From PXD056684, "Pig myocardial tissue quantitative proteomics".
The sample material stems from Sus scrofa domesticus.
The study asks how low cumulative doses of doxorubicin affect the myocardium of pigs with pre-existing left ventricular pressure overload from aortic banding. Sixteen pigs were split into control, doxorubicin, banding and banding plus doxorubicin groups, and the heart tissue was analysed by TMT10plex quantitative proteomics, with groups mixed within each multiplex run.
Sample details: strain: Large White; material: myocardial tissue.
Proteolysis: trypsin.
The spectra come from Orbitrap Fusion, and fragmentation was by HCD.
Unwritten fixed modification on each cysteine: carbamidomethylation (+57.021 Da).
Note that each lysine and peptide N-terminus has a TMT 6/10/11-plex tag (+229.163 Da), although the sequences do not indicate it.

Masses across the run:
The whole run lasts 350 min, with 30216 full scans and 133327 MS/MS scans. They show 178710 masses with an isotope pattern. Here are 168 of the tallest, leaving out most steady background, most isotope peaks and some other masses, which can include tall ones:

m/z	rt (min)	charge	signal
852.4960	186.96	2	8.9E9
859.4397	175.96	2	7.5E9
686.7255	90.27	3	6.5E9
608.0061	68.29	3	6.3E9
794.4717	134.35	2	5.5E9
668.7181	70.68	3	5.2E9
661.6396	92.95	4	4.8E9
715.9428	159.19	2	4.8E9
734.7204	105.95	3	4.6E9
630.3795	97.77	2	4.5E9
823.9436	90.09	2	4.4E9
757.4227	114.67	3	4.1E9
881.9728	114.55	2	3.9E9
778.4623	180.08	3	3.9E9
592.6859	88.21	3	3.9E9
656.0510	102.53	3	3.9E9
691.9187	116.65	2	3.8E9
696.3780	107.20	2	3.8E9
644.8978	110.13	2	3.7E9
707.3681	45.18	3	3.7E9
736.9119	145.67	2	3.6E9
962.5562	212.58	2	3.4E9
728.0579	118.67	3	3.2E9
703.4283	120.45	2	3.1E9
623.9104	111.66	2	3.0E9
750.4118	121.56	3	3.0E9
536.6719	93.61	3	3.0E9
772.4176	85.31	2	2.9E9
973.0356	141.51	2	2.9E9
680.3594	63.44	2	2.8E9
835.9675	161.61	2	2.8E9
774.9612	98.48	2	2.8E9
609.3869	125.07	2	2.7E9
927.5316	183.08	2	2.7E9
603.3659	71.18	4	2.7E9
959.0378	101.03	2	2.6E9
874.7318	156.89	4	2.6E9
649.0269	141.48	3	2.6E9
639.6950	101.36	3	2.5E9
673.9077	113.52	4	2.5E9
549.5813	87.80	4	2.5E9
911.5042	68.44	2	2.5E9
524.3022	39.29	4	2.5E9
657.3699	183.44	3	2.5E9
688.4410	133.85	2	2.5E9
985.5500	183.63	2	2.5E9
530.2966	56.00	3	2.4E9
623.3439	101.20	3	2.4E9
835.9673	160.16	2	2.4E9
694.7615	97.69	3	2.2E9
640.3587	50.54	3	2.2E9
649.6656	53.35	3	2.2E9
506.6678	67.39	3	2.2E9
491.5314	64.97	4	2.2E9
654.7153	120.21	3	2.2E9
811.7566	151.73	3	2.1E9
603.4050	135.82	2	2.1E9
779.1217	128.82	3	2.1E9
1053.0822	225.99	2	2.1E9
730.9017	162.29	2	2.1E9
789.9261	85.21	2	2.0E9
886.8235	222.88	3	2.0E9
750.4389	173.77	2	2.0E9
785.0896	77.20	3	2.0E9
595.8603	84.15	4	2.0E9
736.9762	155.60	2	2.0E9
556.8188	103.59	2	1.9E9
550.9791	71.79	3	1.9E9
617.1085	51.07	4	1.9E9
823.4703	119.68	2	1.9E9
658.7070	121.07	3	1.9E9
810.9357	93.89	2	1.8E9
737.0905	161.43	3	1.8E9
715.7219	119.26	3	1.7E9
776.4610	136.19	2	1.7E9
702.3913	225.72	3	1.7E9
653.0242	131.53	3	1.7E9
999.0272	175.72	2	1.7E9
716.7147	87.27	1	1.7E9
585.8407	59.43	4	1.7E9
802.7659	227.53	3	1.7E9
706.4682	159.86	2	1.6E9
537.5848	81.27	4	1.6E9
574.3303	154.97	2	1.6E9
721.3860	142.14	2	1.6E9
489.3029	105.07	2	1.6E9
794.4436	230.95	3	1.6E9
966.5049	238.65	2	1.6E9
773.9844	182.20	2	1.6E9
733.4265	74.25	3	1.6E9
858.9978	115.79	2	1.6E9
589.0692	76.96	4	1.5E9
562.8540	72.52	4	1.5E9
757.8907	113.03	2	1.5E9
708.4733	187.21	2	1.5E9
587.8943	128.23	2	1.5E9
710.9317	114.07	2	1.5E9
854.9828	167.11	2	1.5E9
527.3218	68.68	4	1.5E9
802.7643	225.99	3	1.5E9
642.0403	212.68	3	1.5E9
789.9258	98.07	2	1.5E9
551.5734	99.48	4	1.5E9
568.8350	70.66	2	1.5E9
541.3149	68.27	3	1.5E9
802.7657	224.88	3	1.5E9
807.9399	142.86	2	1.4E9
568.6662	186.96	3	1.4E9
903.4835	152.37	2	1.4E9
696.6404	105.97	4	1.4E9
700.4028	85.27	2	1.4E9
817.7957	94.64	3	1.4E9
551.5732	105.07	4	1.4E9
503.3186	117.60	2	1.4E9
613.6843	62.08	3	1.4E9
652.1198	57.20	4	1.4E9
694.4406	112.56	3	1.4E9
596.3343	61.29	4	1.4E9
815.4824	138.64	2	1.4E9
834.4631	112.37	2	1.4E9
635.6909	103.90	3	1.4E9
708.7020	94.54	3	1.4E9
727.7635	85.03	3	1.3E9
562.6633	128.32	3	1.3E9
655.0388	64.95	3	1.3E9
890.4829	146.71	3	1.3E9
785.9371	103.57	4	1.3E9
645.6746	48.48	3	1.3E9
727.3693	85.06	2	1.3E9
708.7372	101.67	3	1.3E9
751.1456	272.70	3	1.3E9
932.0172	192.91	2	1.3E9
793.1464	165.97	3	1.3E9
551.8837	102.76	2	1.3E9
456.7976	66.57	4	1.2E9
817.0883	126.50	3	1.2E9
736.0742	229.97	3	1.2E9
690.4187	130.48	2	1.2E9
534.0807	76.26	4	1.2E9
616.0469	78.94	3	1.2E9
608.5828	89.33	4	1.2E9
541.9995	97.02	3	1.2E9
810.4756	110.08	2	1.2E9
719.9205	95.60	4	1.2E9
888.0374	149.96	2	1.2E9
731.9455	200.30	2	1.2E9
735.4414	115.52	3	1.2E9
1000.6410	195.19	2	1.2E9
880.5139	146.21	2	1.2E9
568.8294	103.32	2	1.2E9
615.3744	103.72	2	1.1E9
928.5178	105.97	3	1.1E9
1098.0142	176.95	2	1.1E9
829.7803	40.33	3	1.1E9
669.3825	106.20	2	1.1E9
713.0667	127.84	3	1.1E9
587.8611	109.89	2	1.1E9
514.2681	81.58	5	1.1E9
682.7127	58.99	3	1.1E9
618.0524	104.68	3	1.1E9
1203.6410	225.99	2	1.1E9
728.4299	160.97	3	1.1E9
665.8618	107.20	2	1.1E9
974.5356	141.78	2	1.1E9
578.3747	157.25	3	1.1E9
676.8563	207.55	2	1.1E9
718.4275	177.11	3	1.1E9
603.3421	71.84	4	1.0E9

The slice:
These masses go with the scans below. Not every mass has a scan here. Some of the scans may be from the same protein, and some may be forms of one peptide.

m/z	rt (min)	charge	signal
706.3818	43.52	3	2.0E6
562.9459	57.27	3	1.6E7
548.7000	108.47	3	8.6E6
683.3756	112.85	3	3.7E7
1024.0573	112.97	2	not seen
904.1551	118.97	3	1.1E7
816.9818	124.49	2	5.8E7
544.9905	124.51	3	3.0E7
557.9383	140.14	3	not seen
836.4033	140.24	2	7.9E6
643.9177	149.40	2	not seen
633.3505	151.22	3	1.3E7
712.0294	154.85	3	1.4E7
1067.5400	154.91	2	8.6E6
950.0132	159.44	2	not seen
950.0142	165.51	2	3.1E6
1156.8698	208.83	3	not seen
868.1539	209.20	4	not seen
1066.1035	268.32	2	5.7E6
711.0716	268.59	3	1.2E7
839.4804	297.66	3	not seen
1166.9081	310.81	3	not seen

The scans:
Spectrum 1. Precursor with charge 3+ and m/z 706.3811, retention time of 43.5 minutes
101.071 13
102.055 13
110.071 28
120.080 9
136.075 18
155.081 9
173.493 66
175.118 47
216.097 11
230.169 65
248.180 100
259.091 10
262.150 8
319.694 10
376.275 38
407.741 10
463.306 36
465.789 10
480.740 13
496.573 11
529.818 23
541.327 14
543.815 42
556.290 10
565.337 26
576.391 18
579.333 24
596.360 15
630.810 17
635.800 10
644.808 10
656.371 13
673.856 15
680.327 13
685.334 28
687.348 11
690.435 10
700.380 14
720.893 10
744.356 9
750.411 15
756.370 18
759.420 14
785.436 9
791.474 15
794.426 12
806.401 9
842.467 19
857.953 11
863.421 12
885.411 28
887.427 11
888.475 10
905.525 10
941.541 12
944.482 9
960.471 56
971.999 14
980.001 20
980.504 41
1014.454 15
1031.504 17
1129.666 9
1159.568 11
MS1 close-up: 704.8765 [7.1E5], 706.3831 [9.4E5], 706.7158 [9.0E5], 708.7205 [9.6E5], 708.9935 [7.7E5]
Leading candidate: TARPFGVQAPGSTSQVER
P(correct): 90%
Protein: Synaptopodin (A0A8D1PNB7)
Fragment assignments: immonium Q at 101.071, immonium E at 102.055, immonium F at 120.080, y1 at 175.118, whole tag at 230.169, b4-NH3^2 at 319.694, y9^2 at 480.740, b3-NH3 at 541.327, b8^2 at 543.815, b9^2 at 579.333, b11^2 at 656.371, precursor-H2O^3 at 700.380, b13^2 at 750.411, y7 at 806.401, b6-NH3 at 842.467, b15^2 at 857.953, y8 at 863.421, b7-NH3 at 941.541, y9 at 960.471, y10 at 1031.504, y11 at 1159.568
Looks chimeric with: QAEEAEEQANTNLSK (3+), giving y1 at 376.275, y2 at 463.306, y3 at 576.391, b4 at 687.348, y4 at 690.435, b6 at 887.427, y6 at 905.525

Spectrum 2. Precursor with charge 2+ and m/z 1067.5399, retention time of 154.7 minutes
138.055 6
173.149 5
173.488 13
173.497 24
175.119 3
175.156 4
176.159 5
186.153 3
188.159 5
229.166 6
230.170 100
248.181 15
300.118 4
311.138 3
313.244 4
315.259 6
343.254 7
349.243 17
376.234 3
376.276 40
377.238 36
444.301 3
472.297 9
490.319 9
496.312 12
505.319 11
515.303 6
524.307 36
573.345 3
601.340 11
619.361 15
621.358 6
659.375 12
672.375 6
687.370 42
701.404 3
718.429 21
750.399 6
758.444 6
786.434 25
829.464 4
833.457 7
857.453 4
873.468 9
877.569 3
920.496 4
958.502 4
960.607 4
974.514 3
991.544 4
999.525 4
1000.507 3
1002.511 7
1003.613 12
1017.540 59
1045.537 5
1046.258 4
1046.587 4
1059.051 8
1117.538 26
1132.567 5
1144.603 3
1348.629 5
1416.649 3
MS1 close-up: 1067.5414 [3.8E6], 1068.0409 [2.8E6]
Leading candidate: FFYVSEDPSDVNEK
P(correct): 99%
Protein: Glycogen debranching enzyme (A0A8D2C351)
Fragment assignments: whole tag at 230.170, internal DPS at 300.118, internal FY at 311.138, a1 at 349.243, y1 at 376.276, b1 at 377.238, a2 at 496.312, y2 at 505.319, b2 at 524.307, y3 at 619.361, a3 at 659.375, b3 at 687.370, y4-NH3 at 701.404, y4 at 718.429, a4 at 758.444, b4 at 786.434, y5 at 833.457, b5 at 873.468, y6 at 920.496, a6 at 974.514, y7-H2O at 999.525, y7-NH3 at 1000.507, b6 at 1002.511, y7 at 1017.540, b7 at 1117.538, y8 at 1132.567, y10 at 1348.629, b10 at 1416.649
Looks chimeric with: LEEAGGATSVQIEMNK (2+), giving b2 at 472.297, y2 at 490.319, b3 at 601.340, y3 at 621.358, b4 at 672.375, y4 at 750.399, b7 at 857.453, b8 at 958.502, y6 at 991.544, b9 at 1045.537, b10 at 1144.603

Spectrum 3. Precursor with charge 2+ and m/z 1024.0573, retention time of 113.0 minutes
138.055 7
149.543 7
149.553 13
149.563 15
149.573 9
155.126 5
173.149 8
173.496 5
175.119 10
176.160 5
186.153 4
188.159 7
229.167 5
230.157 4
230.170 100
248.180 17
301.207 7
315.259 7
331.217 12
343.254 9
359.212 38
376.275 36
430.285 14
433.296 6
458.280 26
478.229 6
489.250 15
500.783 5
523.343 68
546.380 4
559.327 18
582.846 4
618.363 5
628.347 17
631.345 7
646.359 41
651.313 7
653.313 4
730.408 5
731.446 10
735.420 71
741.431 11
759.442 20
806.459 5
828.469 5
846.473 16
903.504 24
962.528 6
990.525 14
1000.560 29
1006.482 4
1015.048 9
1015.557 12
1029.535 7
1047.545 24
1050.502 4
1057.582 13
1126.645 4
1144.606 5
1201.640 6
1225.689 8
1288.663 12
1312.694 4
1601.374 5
Leading candidate: EVTSISGSGPPAPDFK
P(correct): 99%
Protein: Synaptopodin (A0A8D1PNB7)
Fragment assignments: whole tag at 230.170, a1 at 331.217, b1 at 359.212, y1 at 376.275, a2 at 430.285, b2 at 458.280, internal PPAPD at 478.229, y2 at 523.343, b3 at 559.327, a4 at 618.363, b4-H2O at 628.347, b4 at 646.359, a5 at 731.446, y4 at 735.420, b5-H2O at 741.431, b5 at 759.442, y5 at 806.459, b6-H2O at 828.469, b6 at 846.473, b7 at 903.504, a8 at 962.528, b8 at 990.525, y7 at 1000.560, precursor-H2O^2 at 1015.048, precursor-H2O^2+i at 1015.557, b9-H2O at 1029.535, b9 at 1047.545, y8 at 1057.582, b10 at 1144.606, y10 at 1201.640, y11 at 1288.663, b12 at 1312.694

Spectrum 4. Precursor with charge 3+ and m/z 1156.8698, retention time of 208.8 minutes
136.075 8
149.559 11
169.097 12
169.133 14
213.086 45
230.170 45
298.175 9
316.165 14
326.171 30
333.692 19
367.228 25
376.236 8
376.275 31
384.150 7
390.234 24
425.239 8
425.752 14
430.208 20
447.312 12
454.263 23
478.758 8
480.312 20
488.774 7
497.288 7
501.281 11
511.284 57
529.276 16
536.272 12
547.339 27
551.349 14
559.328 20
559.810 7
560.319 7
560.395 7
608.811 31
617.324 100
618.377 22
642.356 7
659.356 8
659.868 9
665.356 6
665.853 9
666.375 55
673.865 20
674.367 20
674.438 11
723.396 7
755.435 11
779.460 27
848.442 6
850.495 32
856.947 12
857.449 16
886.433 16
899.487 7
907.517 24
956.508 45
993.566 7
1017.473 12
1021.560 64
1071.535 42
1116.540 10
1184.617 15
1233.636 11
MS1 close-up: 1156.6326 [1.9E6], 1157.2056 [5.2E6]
Leading candidate: TLDPDDMVYCGTYDNALDNDNYNLAK
P(correct): 90%
Protein: Glycogen debranching enzyme (A0A8D2C351)
Fragment assignments: immonium Y at 136.075, whole tag at 230.170, y1 at 376.275, y2 at 447.312, b3 at 559.328, y3 at 560.395, y4 at 674.438, b6 at 886.433, b7 at 1017.473, b8 at 1116.540

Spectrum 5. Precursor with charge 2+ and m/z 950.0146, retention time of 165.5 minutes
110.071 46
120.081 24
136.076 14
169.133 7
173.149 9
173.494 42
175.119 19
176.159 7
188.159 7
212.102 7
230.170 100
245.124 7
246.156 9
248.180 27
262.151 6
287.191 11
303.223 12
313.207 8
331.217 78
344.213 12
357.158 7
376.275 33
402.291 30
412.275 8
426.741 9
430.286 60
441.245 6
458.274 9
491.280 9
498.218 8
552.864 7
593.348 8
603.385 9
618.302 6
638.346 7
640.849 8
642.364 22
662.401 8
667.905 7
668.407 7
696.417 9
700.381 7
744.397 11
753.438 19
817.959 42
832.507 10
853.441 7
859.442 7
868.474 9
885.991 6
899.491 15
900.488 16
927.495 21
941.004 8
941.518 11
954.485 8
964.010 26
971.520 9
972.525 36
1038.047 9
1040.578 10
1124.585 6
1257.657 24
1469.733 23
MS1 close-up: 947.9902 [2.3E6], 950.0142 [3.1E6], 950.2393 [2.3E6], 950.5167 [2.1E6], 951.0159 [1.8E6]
Leading candidate: TVPN(deam)GLDILQCPVSR
P(correct): 98%
Protein: Glycogen debranching enzyme (A0A8D2C351)
Fragment assignments: y1 at 175.119, whole tag at 230.170, y2-NH3 at 245.124, y2 at 262.151, a1 at 303.223, b1 at 331.217, internal CPV at 357.158, a2 at 402.291, b2-H2O at 412.275, b2 at 430.286, y4-NH3 at 441.245, y4 at 458.274, internal PN(deam)GLD at 498.218, y5 at 618.302, b4 at 642.364, y7 at 859.442, b7 at 927.495, precursor-H2O^2 at 941.004, y8 at 972.525, b8 at 1040.578, y11 at 1257.657, y13 at 1469.733

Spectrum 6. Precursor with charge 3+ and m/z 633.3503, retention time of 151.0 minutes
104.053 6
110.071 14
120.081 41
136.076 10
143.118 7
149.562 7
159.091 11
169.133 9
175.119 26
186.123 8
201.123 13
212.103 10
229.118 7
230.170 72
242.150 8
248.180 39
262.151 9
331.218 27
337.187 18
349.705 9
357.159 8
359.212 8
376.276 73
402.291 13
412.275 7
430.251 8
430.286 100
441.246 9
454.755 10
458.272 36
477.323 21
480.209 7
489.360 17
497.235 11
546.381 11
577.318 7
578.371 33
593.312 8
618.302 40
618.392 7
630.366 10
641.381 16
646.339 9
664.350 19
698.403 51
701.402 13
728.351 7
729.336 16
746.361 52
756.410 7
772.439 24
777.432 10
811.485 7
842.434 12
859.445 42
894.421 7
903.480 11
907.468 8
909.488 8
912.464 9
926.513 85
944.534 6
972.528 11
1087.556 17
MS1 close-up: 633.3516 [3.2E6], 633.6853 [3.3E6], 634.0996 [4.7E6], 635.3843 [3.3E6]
Compared with scan 5, this peptide measures about 0.99 Da lighter. Shared peaks include that scan's b1, b2, y1, y2, y4, y5, y7 and y8. Shifted by that mass: scan 5's b4 to 641.381, b7 to 926.513.
Leading candidate: TVPNGLDILQCPVSR
P(correct): 99%
Protein: Glycogen debranching enzyme (A0A8D2C351)
Fragment assignments: y1 at 175.119, internal LD-CO at 201.123, internal PN at 212.103, internal LD at 229.118, whole tag at 230.170, internal LQ at 242.150, y2 at 262.151, b1 at 331.218, internal CPV at 357.159, a2 at 402.291, b2-H2O at 412.275, b2 at 430.286, y4-NH3 at 441.246, y4 at 458.272, internal PNGLD at 497.235, y5 at 618.302, b4 at 641.381, b5 at 698.403, y6-H2O at 728.351, y6-NH3 at 729.336, y6 at 746.361, b6 at 811.485, y7 at 859.445, b7-NH3 at 909.488, b7 at 926.513, y8 at 972.528, y9 at 1087.556
Looks chimeric with: EAFSLFDKDGDGTITTK (4+), giving y1 at 376.276, b2 at 430.251, y2 at 477.323, b3 at 577.318, y3 at 578.371, b4 at 664.350, b5 at 777.432

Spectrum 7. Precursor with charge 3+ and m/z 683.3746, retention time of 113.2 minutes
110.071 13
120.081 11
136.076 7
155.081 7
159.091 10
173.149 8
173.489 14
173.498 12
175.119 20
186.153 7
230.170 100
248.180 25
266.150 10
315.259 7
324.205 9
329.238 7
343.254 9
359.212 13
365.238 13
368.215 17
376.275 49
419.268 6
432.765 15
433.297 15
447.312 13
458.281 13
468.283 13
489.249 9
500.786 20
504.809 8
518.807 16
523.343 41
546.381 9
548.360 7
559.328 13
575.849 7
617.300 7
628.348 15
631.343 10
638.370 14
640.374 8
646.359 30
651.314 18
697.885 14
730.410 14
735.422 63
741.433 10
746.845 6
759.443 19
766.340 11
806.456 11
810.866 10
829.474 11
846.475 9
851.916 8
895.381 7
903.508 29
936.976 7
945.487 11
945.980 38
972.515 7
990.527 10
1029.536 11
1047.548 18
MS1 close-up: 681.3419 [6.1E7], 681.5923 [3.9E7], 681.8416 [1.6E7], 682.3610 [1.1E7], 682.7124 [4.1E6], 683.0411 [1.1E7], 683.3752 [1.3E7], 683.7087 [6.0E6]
Leading candidate: EVTSISGSGPPAPDFK selected as M+1
P(correct): 99%
Protein: Synaptopodin (A0A8D1PNB7)
Fragment assignments: immonium F at 120.081, internal GP at 155.081, whole tag at 230.170, internal PPA at 266.150, b1 at 359.212, y4^2 at 368.215, y1 at 376.275, b2 at 458.281, y7^2 at 500.786, y2 at 523.343, b3 at 559.328, b4-H2O at 628.348, y3 at 638.370, b4 at 646.359, y4 at 735.422, b5-H2O at 741.433, b5 at 759.443, y5 at 806.456, b6 at 846.475, b8-H2O at 972.515, b8 at 990.527, b9-H2O at 1029.536, b9 at 1047.548

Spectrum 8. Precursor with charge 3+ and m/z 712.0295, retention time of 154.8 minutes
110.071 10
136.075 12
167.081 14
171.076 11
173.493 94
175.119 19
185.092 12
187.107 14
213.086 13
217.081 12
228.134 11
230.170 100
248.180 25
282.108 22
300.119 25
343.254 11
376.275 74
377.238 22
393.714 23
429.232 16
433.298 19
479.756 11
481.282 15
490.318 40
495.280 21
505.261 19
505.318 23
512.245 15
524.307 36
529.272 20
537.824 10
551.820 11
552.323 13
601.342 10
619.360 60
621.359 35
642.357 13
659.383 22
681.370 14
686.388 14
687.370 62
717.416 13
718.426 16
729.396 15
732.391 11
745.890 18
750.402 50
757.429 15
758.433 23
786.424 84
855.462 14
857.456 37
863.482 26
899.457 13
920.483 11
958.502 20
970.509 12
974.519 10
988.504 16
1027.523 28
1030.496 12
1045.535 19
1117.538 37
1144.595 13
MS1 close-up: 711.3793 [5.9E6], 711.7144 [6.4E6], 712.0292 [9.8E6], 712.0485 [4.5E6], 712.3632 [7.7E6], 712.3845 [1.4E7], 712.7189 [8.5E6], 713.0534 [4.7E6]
Same neutral mass as scan 2, at another charge and at about the same time. Recurring here: scan 2's b2, b3, b7, y1, y2, y3, y4 and y6.
Leading candidate: FFYVSEDPSDVNEK
P(correct): 99%
Protein: Glycogen debranching enzyme (A0A8D2C351)
Fragment assignments: immonium Y at 136.075, whole tag at 230.170, internal DPS-H2O at 282.108, internal DPS at 300.119, y1 at 376.275, b1 at 377.238, y2 at 505.318, b2 at 524.307, y3 at 619.360, b3 at 687.370, y4 at 718.426, b5-H2O at 855.462, y6 at 920.483, b7 at 1117.538
Looks chimeric with: LEEAGGATSVQIEMNK (3+), giving y2 at 490.318, b3 at 601.342, y3 at 621.359, b5 at 729.396, y4 at 750.402, b7 at 857.456, y5 at 863.482, b8 at 958.502, b9 at 1045.535

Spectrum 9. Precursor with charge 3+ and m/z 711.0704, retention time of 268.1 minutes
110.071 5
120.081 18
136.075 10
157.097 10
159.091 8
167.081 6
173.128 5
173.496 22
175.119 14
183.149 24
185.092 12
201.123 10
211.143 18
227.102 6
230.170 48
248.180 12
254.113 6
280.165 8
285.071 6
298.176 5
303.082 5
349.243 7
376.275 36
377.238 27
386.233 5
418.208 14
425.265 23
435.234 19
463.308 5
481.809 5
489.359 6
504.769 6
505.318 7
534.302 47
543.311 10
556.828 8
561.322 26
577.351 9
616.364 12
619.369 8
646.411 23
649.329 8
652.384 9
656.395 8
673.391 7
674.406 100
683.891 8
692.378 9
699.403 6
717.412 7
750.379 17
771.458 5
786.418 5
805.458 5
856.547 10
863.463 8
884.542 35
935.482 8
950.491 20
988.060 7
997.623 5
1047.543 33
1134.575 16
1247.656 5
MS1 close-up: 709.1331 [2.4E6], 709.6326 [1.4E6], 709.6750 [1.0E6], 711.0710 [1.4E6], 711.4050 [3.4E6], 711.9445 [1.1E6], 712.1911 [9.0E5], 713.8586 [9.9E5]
Leading candidate: FPSLPLLSPSLTDVPYR
P(correct): 99%
Protein: Glycogen debranching enzyme (A0A8D2C351)
Fragment assignments: immonium F at 120.081, immonium Y at 136.075, internal PS-CO at 157.097, internal PS-H2O at 167.081, internal SL-CO at 173.128, y1 at 175.119, internal LP-CO at 183.149, internal PS at 185.092, internal SL at 201.123, internal LP at 211.143, whole tag at 230.170, internal PSL-H2O at 280.165, internal PSL at 298.176, a1 at 349.243, b1 at 377.238, y3-NH3 at 418.208, y3 at 435.234, y4 at 534.302, b3-H2O at 543.311, b3 at 561.322, a4 at 646.411, y5 at 649.329, b4-H2O at 656.395, b4 at 674.406, y6 at 750.379, b5 at 771.458, a6 at 856.547, y7 at 863.463, b6 at 884.542, y8 at 950.491, b7 at 997.623, y9 at 1047.543, y10 at 1134.575, y11 at 1247.656

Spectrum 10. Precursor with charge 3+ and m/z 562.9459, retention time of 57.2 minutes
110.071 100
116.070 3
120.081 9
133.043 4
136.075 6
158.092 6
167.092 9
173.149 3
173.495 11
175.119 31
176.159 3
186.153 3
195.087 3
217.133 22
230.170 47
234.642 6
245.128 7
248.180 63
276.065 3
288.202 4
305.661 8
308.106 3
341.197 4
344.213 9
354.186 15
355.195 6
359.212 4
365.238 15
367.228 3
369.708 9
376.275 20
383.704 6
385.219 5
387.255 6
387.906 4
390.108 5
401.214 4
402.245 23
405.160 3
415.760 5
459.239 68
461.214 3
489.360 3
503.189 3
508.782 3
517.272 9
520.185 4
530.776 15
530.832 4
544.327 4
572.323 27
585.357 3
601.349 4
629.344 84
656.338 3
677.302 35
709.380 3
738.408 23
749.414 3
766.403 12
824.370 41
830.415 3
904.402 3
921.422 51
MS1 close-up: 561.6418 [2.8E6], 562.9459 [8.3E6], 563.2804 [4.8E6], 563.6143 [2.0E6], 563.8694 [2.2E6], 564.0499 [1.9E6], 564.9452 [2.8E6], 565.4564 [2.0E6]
Leading candidate: NDLGHPFCDNLR
P(correct): 99%
Protein: Glycogen debranching enzyme (A0A8D2C351)
Fragment assignments: immonium H at 110.071, immonium F at 120.081, immonium C(cam) at 133.043, y1-NH3 at 158.092, internal GH-CO at 167.092, y1 at 175.119, internal GH at 195.087, internal PF-CO at 217.133, whole tag at 230.170, internal PF at 245.128, internal CD at 276.065, y2 at 288.202, internal FC at 308.106, b1 at 344.213, b5^2 at 383.704, y3-NH3 at 385.219, internal CDN at 390.108, y3 at 402.245, internal PFC at 405.160, b2 at 459.239, y7^2 at 461.214, internal CDNL at 503.189, y4 at 517.272, internal PFCD at 520.185, a3 at 544.327, b3 at 572.323, a4 at 601.349, b4 at 629.344, y5 at 677.302, a5 at 738.408, b5 at 766.403, y6 at 824.370, y7-NH3 at 904.402, y7 at 921.422

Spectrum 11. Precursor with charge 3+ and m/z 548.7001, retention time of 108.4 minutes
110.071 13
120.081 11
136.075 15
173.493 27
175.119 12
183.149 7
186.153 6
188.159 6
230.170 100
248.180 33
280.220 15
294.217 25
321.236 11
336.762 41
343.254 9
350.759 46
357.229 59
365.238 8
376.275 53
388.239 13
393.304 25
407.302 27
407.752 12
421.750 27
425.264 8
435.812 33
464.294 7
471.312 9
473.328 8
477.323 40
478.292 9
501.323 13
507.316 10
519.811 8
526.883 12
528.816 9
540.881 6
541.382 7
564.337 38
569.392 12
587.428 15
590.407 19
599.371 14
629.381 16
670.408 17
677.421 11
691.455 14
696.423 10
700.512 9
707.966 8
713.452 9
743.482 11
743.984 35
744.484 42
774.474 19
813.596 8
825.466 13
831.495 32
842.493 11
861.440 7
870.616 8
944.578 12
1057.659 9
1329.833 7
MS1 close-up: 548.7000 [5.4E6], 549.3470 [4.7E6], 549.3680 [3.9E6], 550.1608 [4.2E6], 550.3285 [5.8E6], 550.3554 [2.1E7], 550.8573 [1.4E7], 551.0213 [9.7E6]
Leading candidate: KLLGPLGMK
P(correct): 99%
Protein: Glycogen debranching enzyme (A0A8D2C351)
Fragment assignments: whole tag at 230.170, b1^2 at 294.217, b2^2 at 350.759, y1 at 376.275, b3^2 at 407.302, b4^2 at 435.812, y2 at 507.316, b6^2 at 540.881, b6^2+i at 541.382, y3 at 564.337, b7^2 at 569.392, b1 at 587.428, y4 at 677.421, b2 at 700.512, y5 at 774.474, b3 at 813.596, y6 at 831.495, b4 at 870.616, y7 at 944.578, y8 at 1057.659

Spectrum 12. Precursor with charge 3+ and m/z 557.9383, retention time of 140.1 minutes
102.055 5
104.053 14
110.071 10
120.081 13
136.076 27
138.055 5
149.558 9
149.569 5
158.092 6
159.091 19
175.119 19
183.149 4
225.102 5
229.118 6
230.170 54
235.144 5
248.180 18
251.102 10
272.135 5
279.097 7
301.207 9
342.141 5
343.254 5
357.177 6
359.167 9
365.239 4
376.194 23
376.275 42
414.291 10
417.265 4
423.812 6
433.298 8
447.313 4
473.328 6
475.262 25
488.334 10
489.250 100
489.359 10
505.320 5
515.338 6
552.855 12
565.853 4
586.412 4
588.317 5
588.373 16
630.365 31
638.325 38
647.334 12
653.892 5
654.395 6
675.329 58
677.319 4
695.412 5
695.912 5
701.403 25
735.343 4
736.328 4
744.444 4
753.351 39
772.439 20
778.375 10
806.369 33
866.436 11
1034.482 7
Leading candidate: SGDWMIDYVSNR
P(correct): 99%
Protein: Glycogen debranching enzyme (A0A8D2C351)
Fragment assignments: immonium M at 104.053, immonium Y at 136.076, y1-NH3 at 158.092, immonium W at 159.091, y1 at 175.119, internal ID at 229.118, whole tag at 230.170, internal DY-CO at 251.102, y2-NH3 at 272.135, internal DY at 279.097, y3-NH3 at 359.167, y3 at 376.194, y4 at 475.262, b3 at 489.250, y5 at 638.325, a4 at 647.334, b4 at 675.329, y6-H2O at 735.343, y6-NH3 at 736.328, y6 at 753.351, a5 at 778.375, b5 at 806.369, y7 at 866.436, b7 at 1034.482

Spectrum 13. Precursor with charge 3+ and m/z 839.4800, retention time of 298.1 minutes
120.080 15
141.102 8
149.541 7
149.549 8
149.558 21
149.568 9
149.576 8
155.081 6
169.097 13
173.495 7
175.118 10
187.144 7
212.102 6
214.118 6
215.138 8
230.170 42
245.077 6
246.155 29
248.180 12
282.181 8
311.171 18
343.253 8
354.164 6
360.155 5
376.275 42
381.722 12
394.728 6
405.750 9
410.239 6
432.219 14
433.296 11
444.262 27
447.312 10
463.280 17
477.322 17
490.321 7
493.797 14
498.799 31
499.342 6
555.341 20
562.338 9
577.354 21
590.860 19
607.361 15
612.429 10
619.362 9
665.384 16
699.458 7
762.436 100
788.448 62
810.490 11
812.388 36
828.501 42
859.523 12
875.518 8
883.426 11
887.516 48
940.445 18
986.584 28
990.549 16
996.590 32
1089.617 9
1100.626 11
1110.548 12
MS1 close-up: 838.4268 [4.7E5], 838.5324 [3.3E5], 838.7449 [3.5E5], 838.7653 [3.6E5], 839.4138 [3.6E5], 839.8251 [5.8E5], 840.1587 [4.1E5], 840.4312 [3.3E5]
Leading candidate: VVALSEPALALLGLGAPPADADAR
P(correct): 99%
Protein: Selenoprotein O (A0A8D1RIZ6)
Fragment assignments: y1 at 175.118, whole tag at 230.170, y2 at 246.155, internal PAL at 282.181, y4 at 432.219, b3 at 499.342, b4 at 612.429, b5 at 699.458, b6-H2O at 810.490, y8 at 812.388, b6 at 828.501, y9 at 883.426, y10 at 940.445, b8 at 996.590, y12 at 1110.548
Looks chimeric with: IFSPNVVNLTLVDLPGMTK (3+), giving y1 at 376.275, y2 at 477.322, b2 at 490.321, b3 at 577.354, y4 at 665.384, y5 at 762.436, b5 at 788.448, y6 at 875.518, b6 at 887.516, b7 at 986.584, y7 at 990.549, y8 at 1089.617, b8 at 1100.626

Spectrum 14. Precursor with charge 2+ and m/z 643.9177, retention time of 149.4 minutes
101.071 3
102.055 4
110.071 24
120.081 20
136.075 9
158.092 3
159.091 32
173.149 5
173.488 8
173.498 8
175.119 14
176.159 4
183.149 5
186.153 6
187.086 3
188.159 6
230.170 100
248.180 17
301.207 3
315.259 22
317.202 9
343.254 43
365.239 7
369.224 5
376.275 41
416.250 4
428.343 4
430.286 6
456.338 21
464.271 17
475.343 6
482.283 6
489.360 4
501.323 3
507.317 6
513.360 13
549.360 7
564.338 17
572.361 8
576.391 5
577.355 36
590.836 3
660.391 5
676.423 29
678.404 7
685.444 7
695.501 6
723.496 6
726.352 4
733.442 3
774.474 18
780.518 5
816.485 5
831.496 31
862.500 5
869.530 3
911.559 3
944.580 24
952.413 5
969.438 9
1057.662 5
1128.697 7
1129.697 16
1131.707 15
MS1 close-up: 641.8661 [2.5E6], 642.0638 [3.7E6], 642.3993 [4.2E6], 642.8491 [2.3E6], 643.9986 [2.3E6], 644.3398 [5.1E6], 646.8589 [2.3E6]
Against scan 11, this peptide measures about 357.26 Da lighter. The peaks in common include that scan's y1, y2, y3, y5, y6 and y7. Shifted by that mass: that scan's b2 to 343.254 (b1 here), b3 to 456.338 (b2 here), b4 to 513.360 (b3 here).
Leading candidate: LLGPLGMK
P(correct): 99%
Protein: Glycogen debranching enzyme (A0A8D2C351)
Fragment assignments: whole tag at 230.170, a1 at 315.259, b1 at 343.254, y1 at 376.275, y6^2 at 416.250, a2 at 428.343, b2 at 456.338, y2 at 507.317, b3 at 513.360, y3 at 564.338, y4-NH3 at 660.391, a5 at 695.501, b5 at 723.496, y5 at 774.474, b6 at 780.518, y6 at 831.496, b7 at 911.559, y7 at 944.580

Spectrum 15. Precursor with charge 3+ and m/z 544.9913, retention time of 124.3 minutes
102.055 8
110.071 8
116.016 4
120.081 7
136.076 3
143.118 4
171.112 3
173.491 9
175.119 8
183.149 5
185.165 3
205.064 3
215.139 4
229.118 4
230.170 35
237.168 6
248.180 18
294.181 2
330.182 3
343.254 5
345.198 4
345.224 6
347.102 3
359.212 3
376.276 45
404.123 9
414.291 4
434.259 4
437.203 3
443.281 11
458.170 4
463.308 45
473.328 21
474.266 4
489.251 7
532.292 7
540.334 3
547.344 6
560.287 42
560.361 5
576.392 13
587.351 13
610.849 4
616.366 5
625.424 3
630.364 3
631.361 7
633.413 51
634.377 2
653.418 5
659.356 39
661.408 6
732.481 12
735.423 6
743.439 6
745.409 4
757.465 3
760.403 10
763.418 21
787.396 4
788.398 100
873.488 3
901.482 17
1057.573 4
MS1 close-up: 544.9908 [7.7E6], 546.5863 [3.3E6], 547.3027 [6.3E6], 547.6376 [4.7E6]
Leading candidate: DGSAVEIVGLSK
P(correct): 99%
Protein: Glycogen debranching enzyme (A0A8D2C351)
Fragment assignments: immonium E at 102.055, internal AV-CO at 143.118, internal AV at 171.112, internal VE at 229.118, whole tag at 230.170, b1 at 345.198, y1 at 376.276, y2 at 463.308, b3 at 489.251, a4 at 532.292, b4 at 560.287, y3 at 576.392, a5 at 631.361, y4 at 633.413, b5 at 659.356, y5 at 732.481, a6 at 760.403, b6 at 788.398, a7 at 873.488, b7 at 901.482, b9 at 1057.573
Looks chimeric with: FGISEPLTSPK (3+), giving b2 at 434.259, y2 at 473.328, b3 at 547.344, y3 at 560.361, b4 at 634.377, y4 at 661.408, b5 at 763.418

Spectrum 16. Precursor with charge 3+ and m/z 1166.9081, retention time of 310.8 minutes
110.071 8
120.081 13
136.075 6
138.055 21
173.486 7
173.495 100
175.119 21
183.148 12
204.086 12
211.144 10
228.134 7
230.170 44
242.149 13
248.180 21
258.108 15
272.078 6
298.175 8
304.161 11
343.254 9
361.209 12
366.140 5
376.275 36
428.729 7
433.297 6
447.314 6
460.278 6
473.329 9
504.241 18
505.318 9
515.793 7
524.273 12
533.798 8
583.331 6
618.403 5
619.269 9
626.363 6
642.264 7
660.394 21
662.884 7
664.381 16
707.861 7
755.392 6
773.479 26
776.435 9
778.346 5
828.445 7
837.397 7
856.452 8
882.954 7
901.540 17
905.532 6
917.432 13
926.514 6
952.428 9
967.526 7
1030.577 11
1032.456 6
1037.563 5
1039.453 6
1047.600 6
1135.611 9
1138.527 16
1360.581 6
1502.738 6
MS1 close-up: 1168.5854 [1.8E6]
Leading candidate: MYPTDDSVPLSAGTLDQPLFEVIQEAM(ox)QR selected as M+2
P(correct): 50%
Not ruled out: MYPTDDSVPLSAGTLDQ(deam)PLFEVIQEAM(ox)QR selected as M+1 (20%); MYPTDDSVPLSAGTLDQPLFEVIQEAM(ox)Q(deam)R selected as M+1 (20%)
Deamidation and a 13C precursor both add about 1 Da.
Protein: Glycogen debranching enzyme (A0A8D2C351)
Fragment assignments (best match): immonium F at 120.081, immonium Y at 136.075, y1 at 175.119, whole tag at 230.170, b1 at 361.209, b2 at 524.273, y6 at 778.346, b5 at 837.397, b6 at 952.428, b7 at 1039.453, b8 at 1138.527

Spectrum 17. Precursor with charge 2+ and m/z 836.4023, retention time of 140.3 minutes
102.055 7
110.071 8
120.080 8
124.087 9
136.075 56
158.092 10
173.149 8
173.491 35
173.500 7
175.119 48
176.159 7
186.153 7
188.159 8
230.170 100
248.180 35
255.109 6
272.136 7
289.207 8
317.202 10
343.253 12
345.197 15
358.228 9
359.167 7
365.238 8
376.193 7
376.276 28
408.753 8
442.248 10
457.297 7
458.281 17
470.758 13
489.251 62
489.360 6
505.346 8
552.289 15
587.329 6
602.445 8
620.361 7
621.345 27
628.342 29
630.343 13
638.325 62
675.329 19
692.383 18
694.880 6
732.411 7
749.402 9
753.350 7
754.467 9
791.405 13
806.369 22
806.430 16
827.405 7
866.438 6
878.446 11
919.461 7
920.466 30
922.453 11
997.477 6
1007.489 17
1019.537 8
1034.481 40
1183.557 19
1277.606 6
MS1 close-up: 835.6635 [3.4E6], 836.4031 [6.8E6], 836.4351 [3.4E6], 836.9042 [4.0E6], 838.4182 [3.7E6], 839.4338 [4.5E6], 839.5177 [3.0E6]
The same neutral mass as scan 12, in a different charge state and at about the same time. Recurring here: scan 12's b4, b5, b7, y1, y3, y5, y6 and y7.
Leading candidate: SGDWMIDYVSNR
P(correct): 99%
Protein: Glycogen debranching enzyme (A0A8D2C351)
Fragment assignments: immonium Y at 136.075, y1-NH3 at 158.092, y1 at 175.119, whole tag at 230.170, y2-NH3 at 272.136, a1 at 289.207, b1 at 317.202, y3-NH3 at 359.167, y3 at 376.193, b3 at 489.251, y5 at 638.325, b4 at 675.329, y6 at 753.350, b5 at 806.369, y7 at 866.438, b6 at 919.461, y8 at 997.477, b7 at 1034.481, y9 at 1183.557

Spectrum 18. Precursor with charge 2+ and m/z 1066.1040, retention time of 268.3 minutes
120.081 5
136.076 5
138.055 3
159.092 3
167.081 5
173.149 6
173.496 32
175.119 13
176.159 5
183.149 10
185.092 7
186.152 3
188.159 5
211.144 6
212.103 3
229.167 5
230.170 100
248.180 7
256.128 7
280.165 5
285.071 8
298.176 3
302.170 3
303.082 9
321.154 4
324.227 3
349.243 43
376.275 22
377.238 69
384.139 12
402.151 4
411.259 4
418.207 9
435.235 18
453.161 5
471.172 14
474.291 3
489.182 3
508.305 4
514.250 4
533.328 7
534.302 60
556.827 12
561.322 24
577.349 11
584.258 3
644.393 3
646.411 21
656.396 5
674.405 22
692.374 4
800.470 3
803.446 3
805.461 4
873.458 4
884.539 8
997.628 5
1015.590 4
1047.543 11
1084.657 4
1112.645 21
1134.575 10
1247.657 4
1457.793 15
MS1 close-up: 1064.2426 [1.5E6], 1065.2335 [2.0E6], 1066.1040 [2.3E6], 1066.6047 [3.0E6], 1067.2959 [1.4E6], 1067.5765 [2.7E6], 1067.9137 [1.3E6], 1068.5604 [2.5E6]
Same neutral mass as scan 9, in a different charge state and at about the same time. The peaks in common include that scan's b6, b7, y1, y3, y4, y9, y10 and y11.
Leading candidate: FPSLPLLSPSLTDVPYR
P(correct): 99%
Protein: Glycogen debranching enzyme (A0A8D2C351)
Fragment assignments: immonium F at 120.081, immonium Y at 136.076, internal PS-H2O at 167.081, y1 at 175.119, internal LP-CO at 183.149, internal PS at 185.092, internal LP at 211.144, whole tag at 230.170, internal PSL-H2O at 280.165, internal PSL at 298.176, internal SLT at 302.170, y2-NH3 at 321.154, internal LPL at 324.227, a1 at 349.243, b1 at 377.238, internal SLPL at 411.259, y3-NH3 at 418.207, y3 at 435.235, b2 at 474.291, internal PSLTD at 514.250, a3 at 533.328, y4 at 534.302, b3 at 561.322, a4 at 646.411, b4-H2O at 656.396, b4 at 674.405, b6 at 884.539, b7 at 997.628, y9 at 1047.543, b8 at 1084.657, y10 at 1134.575, y11 at 1247.657, y13 at 1457.793

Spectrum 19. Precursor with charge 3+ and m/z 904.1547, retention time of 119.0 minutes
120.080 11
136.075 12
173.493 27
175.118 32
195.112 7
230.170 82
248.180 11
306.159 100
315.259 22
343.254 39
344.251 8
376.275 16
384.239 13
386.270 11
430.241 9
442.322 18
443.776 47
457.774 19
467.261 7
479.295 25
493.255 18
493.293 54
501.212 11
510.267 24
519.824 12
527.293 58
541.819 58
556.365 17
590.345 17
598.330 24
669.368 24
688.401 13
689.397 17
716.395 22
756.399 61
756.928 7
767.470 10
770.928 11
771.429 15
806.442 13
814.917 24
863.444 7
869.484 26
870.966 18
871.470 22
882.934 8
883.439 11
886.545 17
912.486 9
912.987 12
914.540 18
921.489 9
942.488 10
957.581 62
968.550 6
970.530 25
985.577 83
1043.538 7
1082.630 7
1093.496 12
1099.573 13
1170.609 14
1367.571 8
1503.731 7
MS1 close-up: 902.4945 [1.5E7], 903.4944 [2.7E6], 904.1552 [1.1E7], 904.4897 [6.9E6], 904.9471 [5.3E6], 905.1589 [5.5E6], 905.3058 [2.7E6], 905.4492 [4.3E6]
Leading candidate: RPLGNFAPPPTYAETLSAAPPASR
P(correct): 99%
Protein: Synaptopodin (A0A8D1PNB7)
Fragment assignments: immonium F at 120.080, immonium Y at 136.075, y1 at 175.118, internal PP at 195.112, whole tag at 230.170, b5^2 at 384.239, b1 at 386.270, y4 at 430.241, b6^2 at 457.774, b7^2 at 493.293, y5-NH3 at 510.267, y5 at 527.293, b8^2 at 541.819, b9^2 at 590.345, y6 at 598.330, y7 at 669.368, b11^2 at 689.397, y8 at 756.399, b5 at 767.470, b12^2 at 770.928, b12^2+i at 771.429, b13^2 at 806.442, y16^2 at 814.917, y17^2 at 863.444, y9 at 869.484, b14^2 at 870.966, b14^2+i at 871.470, a6 at 886.545, b15-H2O^2 at 912.486, b15-H2O^2+i at 912.987, b6 at 914.540, b15^2 at 921.489, a7 at 957.581, b7-NH3 at 968.550, y10 at 970.530, b7 at 985.577, b8 at 1082.630, y11 at 1099.573, y12 at 1170.609

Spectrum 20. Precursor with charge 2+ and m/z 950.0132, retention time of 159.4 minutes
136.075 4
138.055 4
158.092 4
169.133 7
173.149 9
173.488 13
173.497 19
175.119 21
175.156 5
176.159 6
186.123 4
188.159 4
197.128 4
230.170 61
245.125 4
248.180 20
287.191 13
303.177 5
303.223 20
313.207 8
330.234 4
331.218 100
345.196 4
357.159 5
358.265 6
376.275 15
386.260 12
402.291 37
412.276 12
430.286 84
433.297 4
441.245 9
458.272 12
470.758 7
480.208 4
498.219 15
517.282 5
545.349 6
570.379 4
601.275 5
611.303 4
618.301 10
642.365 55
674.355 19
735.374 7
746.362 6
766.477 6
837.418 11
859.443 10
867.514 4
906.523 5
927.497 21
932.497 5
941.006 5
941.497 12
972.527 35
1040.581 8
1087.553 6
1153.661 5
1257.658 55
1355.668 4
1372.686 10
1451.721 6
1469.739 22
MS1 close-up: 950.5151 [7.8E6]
Same precursor as scan 5, but 6 min earlier. Shared peaks include scan 5's b8, y1, y4, y5, y7, y8, y11 and y13.
Leading candidate: TVPN(deam)GLDILQCPVSR
P(correct): 99%
Protein: Glycogen debranching enzyme (A0A8D2C351)
Fragment assignments: y1-NH3 at 158.092, internal VP-CO at 169.133, y1 at 175.119, internal VP at 197.128, whole tag at 230.170, y2-NH3 at 245.125, a1 at 303.223, b1 at 331.218, internal CPV at 357.159, a2 at 402.291, b2-H2O at 412.276, b2 at 430.286, y4-NH3 at 441.245, y4 at 458.272, internal PN(deam)GLD at 498.219, y5-NH3 at 601.275, internal PN(deam)GLDI at 611.303, y5 at 618.301, b4 at 642.365, y13^2 at 735.374, y6 at 746.362, y7 at 859.443, b7 at 927.497, precursor-H2O^2 at 941.006, precursor-NH3^2 at 941.497, y8 at 972.527, b8 at 1040.581, y9 at 1087.553, b9 at 1153.661, y11 at 1257.658, y12-NH3 at 1355.668, y12 at 1372.686, y13-H2O at 1451.721, y13 at 1469.739

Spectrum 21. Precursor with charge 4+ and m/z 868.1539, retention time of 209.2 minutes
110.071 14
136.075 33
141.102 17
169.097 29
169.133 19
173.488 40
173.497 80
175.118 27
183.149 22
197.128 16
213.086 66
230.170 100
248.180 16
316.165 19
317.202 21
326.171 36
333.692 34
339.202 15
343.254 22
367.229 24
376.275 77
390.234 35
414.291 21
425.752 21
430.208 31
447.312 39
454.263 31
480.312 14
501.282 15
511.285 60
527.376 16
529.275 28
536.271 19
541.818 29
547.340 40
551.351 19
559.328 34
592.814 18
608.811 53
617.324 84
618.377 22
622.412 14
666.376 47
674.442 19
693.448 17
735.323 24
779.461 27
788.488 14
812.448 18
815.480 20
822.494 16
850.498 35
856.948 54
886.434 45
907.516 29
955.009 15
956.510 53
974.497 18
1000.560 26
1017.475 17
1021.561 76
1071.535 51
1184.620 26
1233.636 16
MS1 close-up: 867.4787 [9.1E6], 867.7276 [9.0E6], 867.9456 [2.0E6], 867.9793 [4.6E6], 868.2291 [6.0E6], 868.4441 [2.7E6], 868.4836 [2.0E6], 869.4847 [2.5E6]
Leading candidate: TLDPDDMVYCGTYDNALDNDNYNLAK selected as M+1
P(correct): 50%
Protein: Glycogen debranching enzyme (A0A8D2C351), if the peptide is right
Fragment assignments: immonium Y at 136.075, whole tag at 230.170, y1 at 376.275, y2 at 447.312, b3 at 559.328, y4 at 674.442, b6 at 886.434, b7 at 1017.475

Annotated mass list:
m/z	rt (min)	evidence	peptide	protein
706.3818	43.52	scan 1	TARPFGVQAPGSTSQVER	Synaptopodin (A0A8D1PNB7)
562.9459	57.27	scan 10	NDLGHPFCDNLR	Glycogen debranching enzyme (A0A8D2C351)
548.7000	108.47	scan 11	KLLGPLGMK	Glycogen debranching enzyme (A0A8D2C351)
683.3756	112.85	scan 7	EVTSISGSGPPAPDFK selected as M+1	Synaptopodin (A0A8D1PNB7)
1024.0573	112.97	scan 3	EVTSISGSGPPAPDFK	Synaptopodin (A0A8D1PNB7)
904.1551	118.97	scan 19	RPLGNFAPPPTYAETLSAAPPASR	Synaptopodin (A0A8D1PNB7)
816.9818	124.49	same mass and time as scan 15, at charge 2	DGSAVEIVGLSK	Glycogen debranching enzyme (A0A8D2C351)
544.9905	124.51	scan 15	DGSAVEIVGLSK	Glycogen debranching enzyme (A0A8D2C351)
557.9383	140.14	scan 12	SGDWMIDYVSNR	Glycogen debranching enzyme (A0A8D2C351)
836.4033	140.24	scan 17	SGDWMIDYVSNR	Glycogen debranching enzyme (A0A8D2C351)
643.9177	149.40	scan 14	LLGPLGMK	Glycogen debranching enzyme (A0A8D2C351)
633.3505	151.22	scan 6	TVPNGLDILQCPVSR	Glycogen debranching enzyme (A0A8D2C351)
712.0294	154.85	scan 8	FFYVSEDPSDVNEK	Glycogen debranching enzyme (A0A8D2C351)
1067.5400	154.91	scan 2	FFYVSEDPSDVNEK	Glycogen debranching enzyme (A0A8D2C351)
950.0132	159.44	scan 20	TVPN(deam)GLDILQCPVSR	Glycogen debranching enzyme (A0A8D2C351)
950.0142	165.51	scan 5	TVPN(deam)GLDILQCPVSR	Glycogen debranching enzyme (A0A8D2C351)
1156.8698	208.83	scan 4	TLDPDDMVYCGTYDNALDNDNYNLAK	Glycogen debranching enzyme (A0A8D2C351)
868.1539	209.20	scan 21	TLDPDDMVYCGTYDNALDNDNYNLAK selected as M+1 (uncertain)	Glycogen debranching enzyme (A0A8D2C351), if the peptide is right
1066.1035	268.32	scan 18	FPSLPLLSPSLTDVPYR	Glycogen debranching enzyme (A0A8D2C351)
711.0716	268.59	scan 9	FPSLPLLSPSLTDVPYR	Glycogen debranching enzyme (A0A8D2C351)
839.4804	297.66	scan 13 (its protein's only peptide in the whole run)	VVALSEPALALLGLGAPPADADAR	Selenoprotein O (A0A8D1RIZ6) (rests on one peptide)
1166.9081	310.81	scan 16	MYPTDDSVPLSAGTLDQPLFEVIQEAM(ox)QR selected as M+2 (uncertain)	Glycogen debranching enzyme (A0A8D2C351)

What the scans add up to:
- Scans 1, 3, 7 and 19: 3 peptides of Synaptopodin (A0A8D1PNB7). These scans cover residues 538-553, 604-621 and 676-699 of its 1246 residues.
- Scans 2, 4, 5, 6, 8, 9, 10, 11, 12, 14, 15, 16, 17, 18 and 20: 10 peptides of Glycogen debranching enzyme (A0A8D2C351). These scans cover residues 959-982, 1062-1078, 1176-1219, 1289-1300, 1347-1360 and 1416-1450 of its 1541 residues. Scan 21 may belong here too.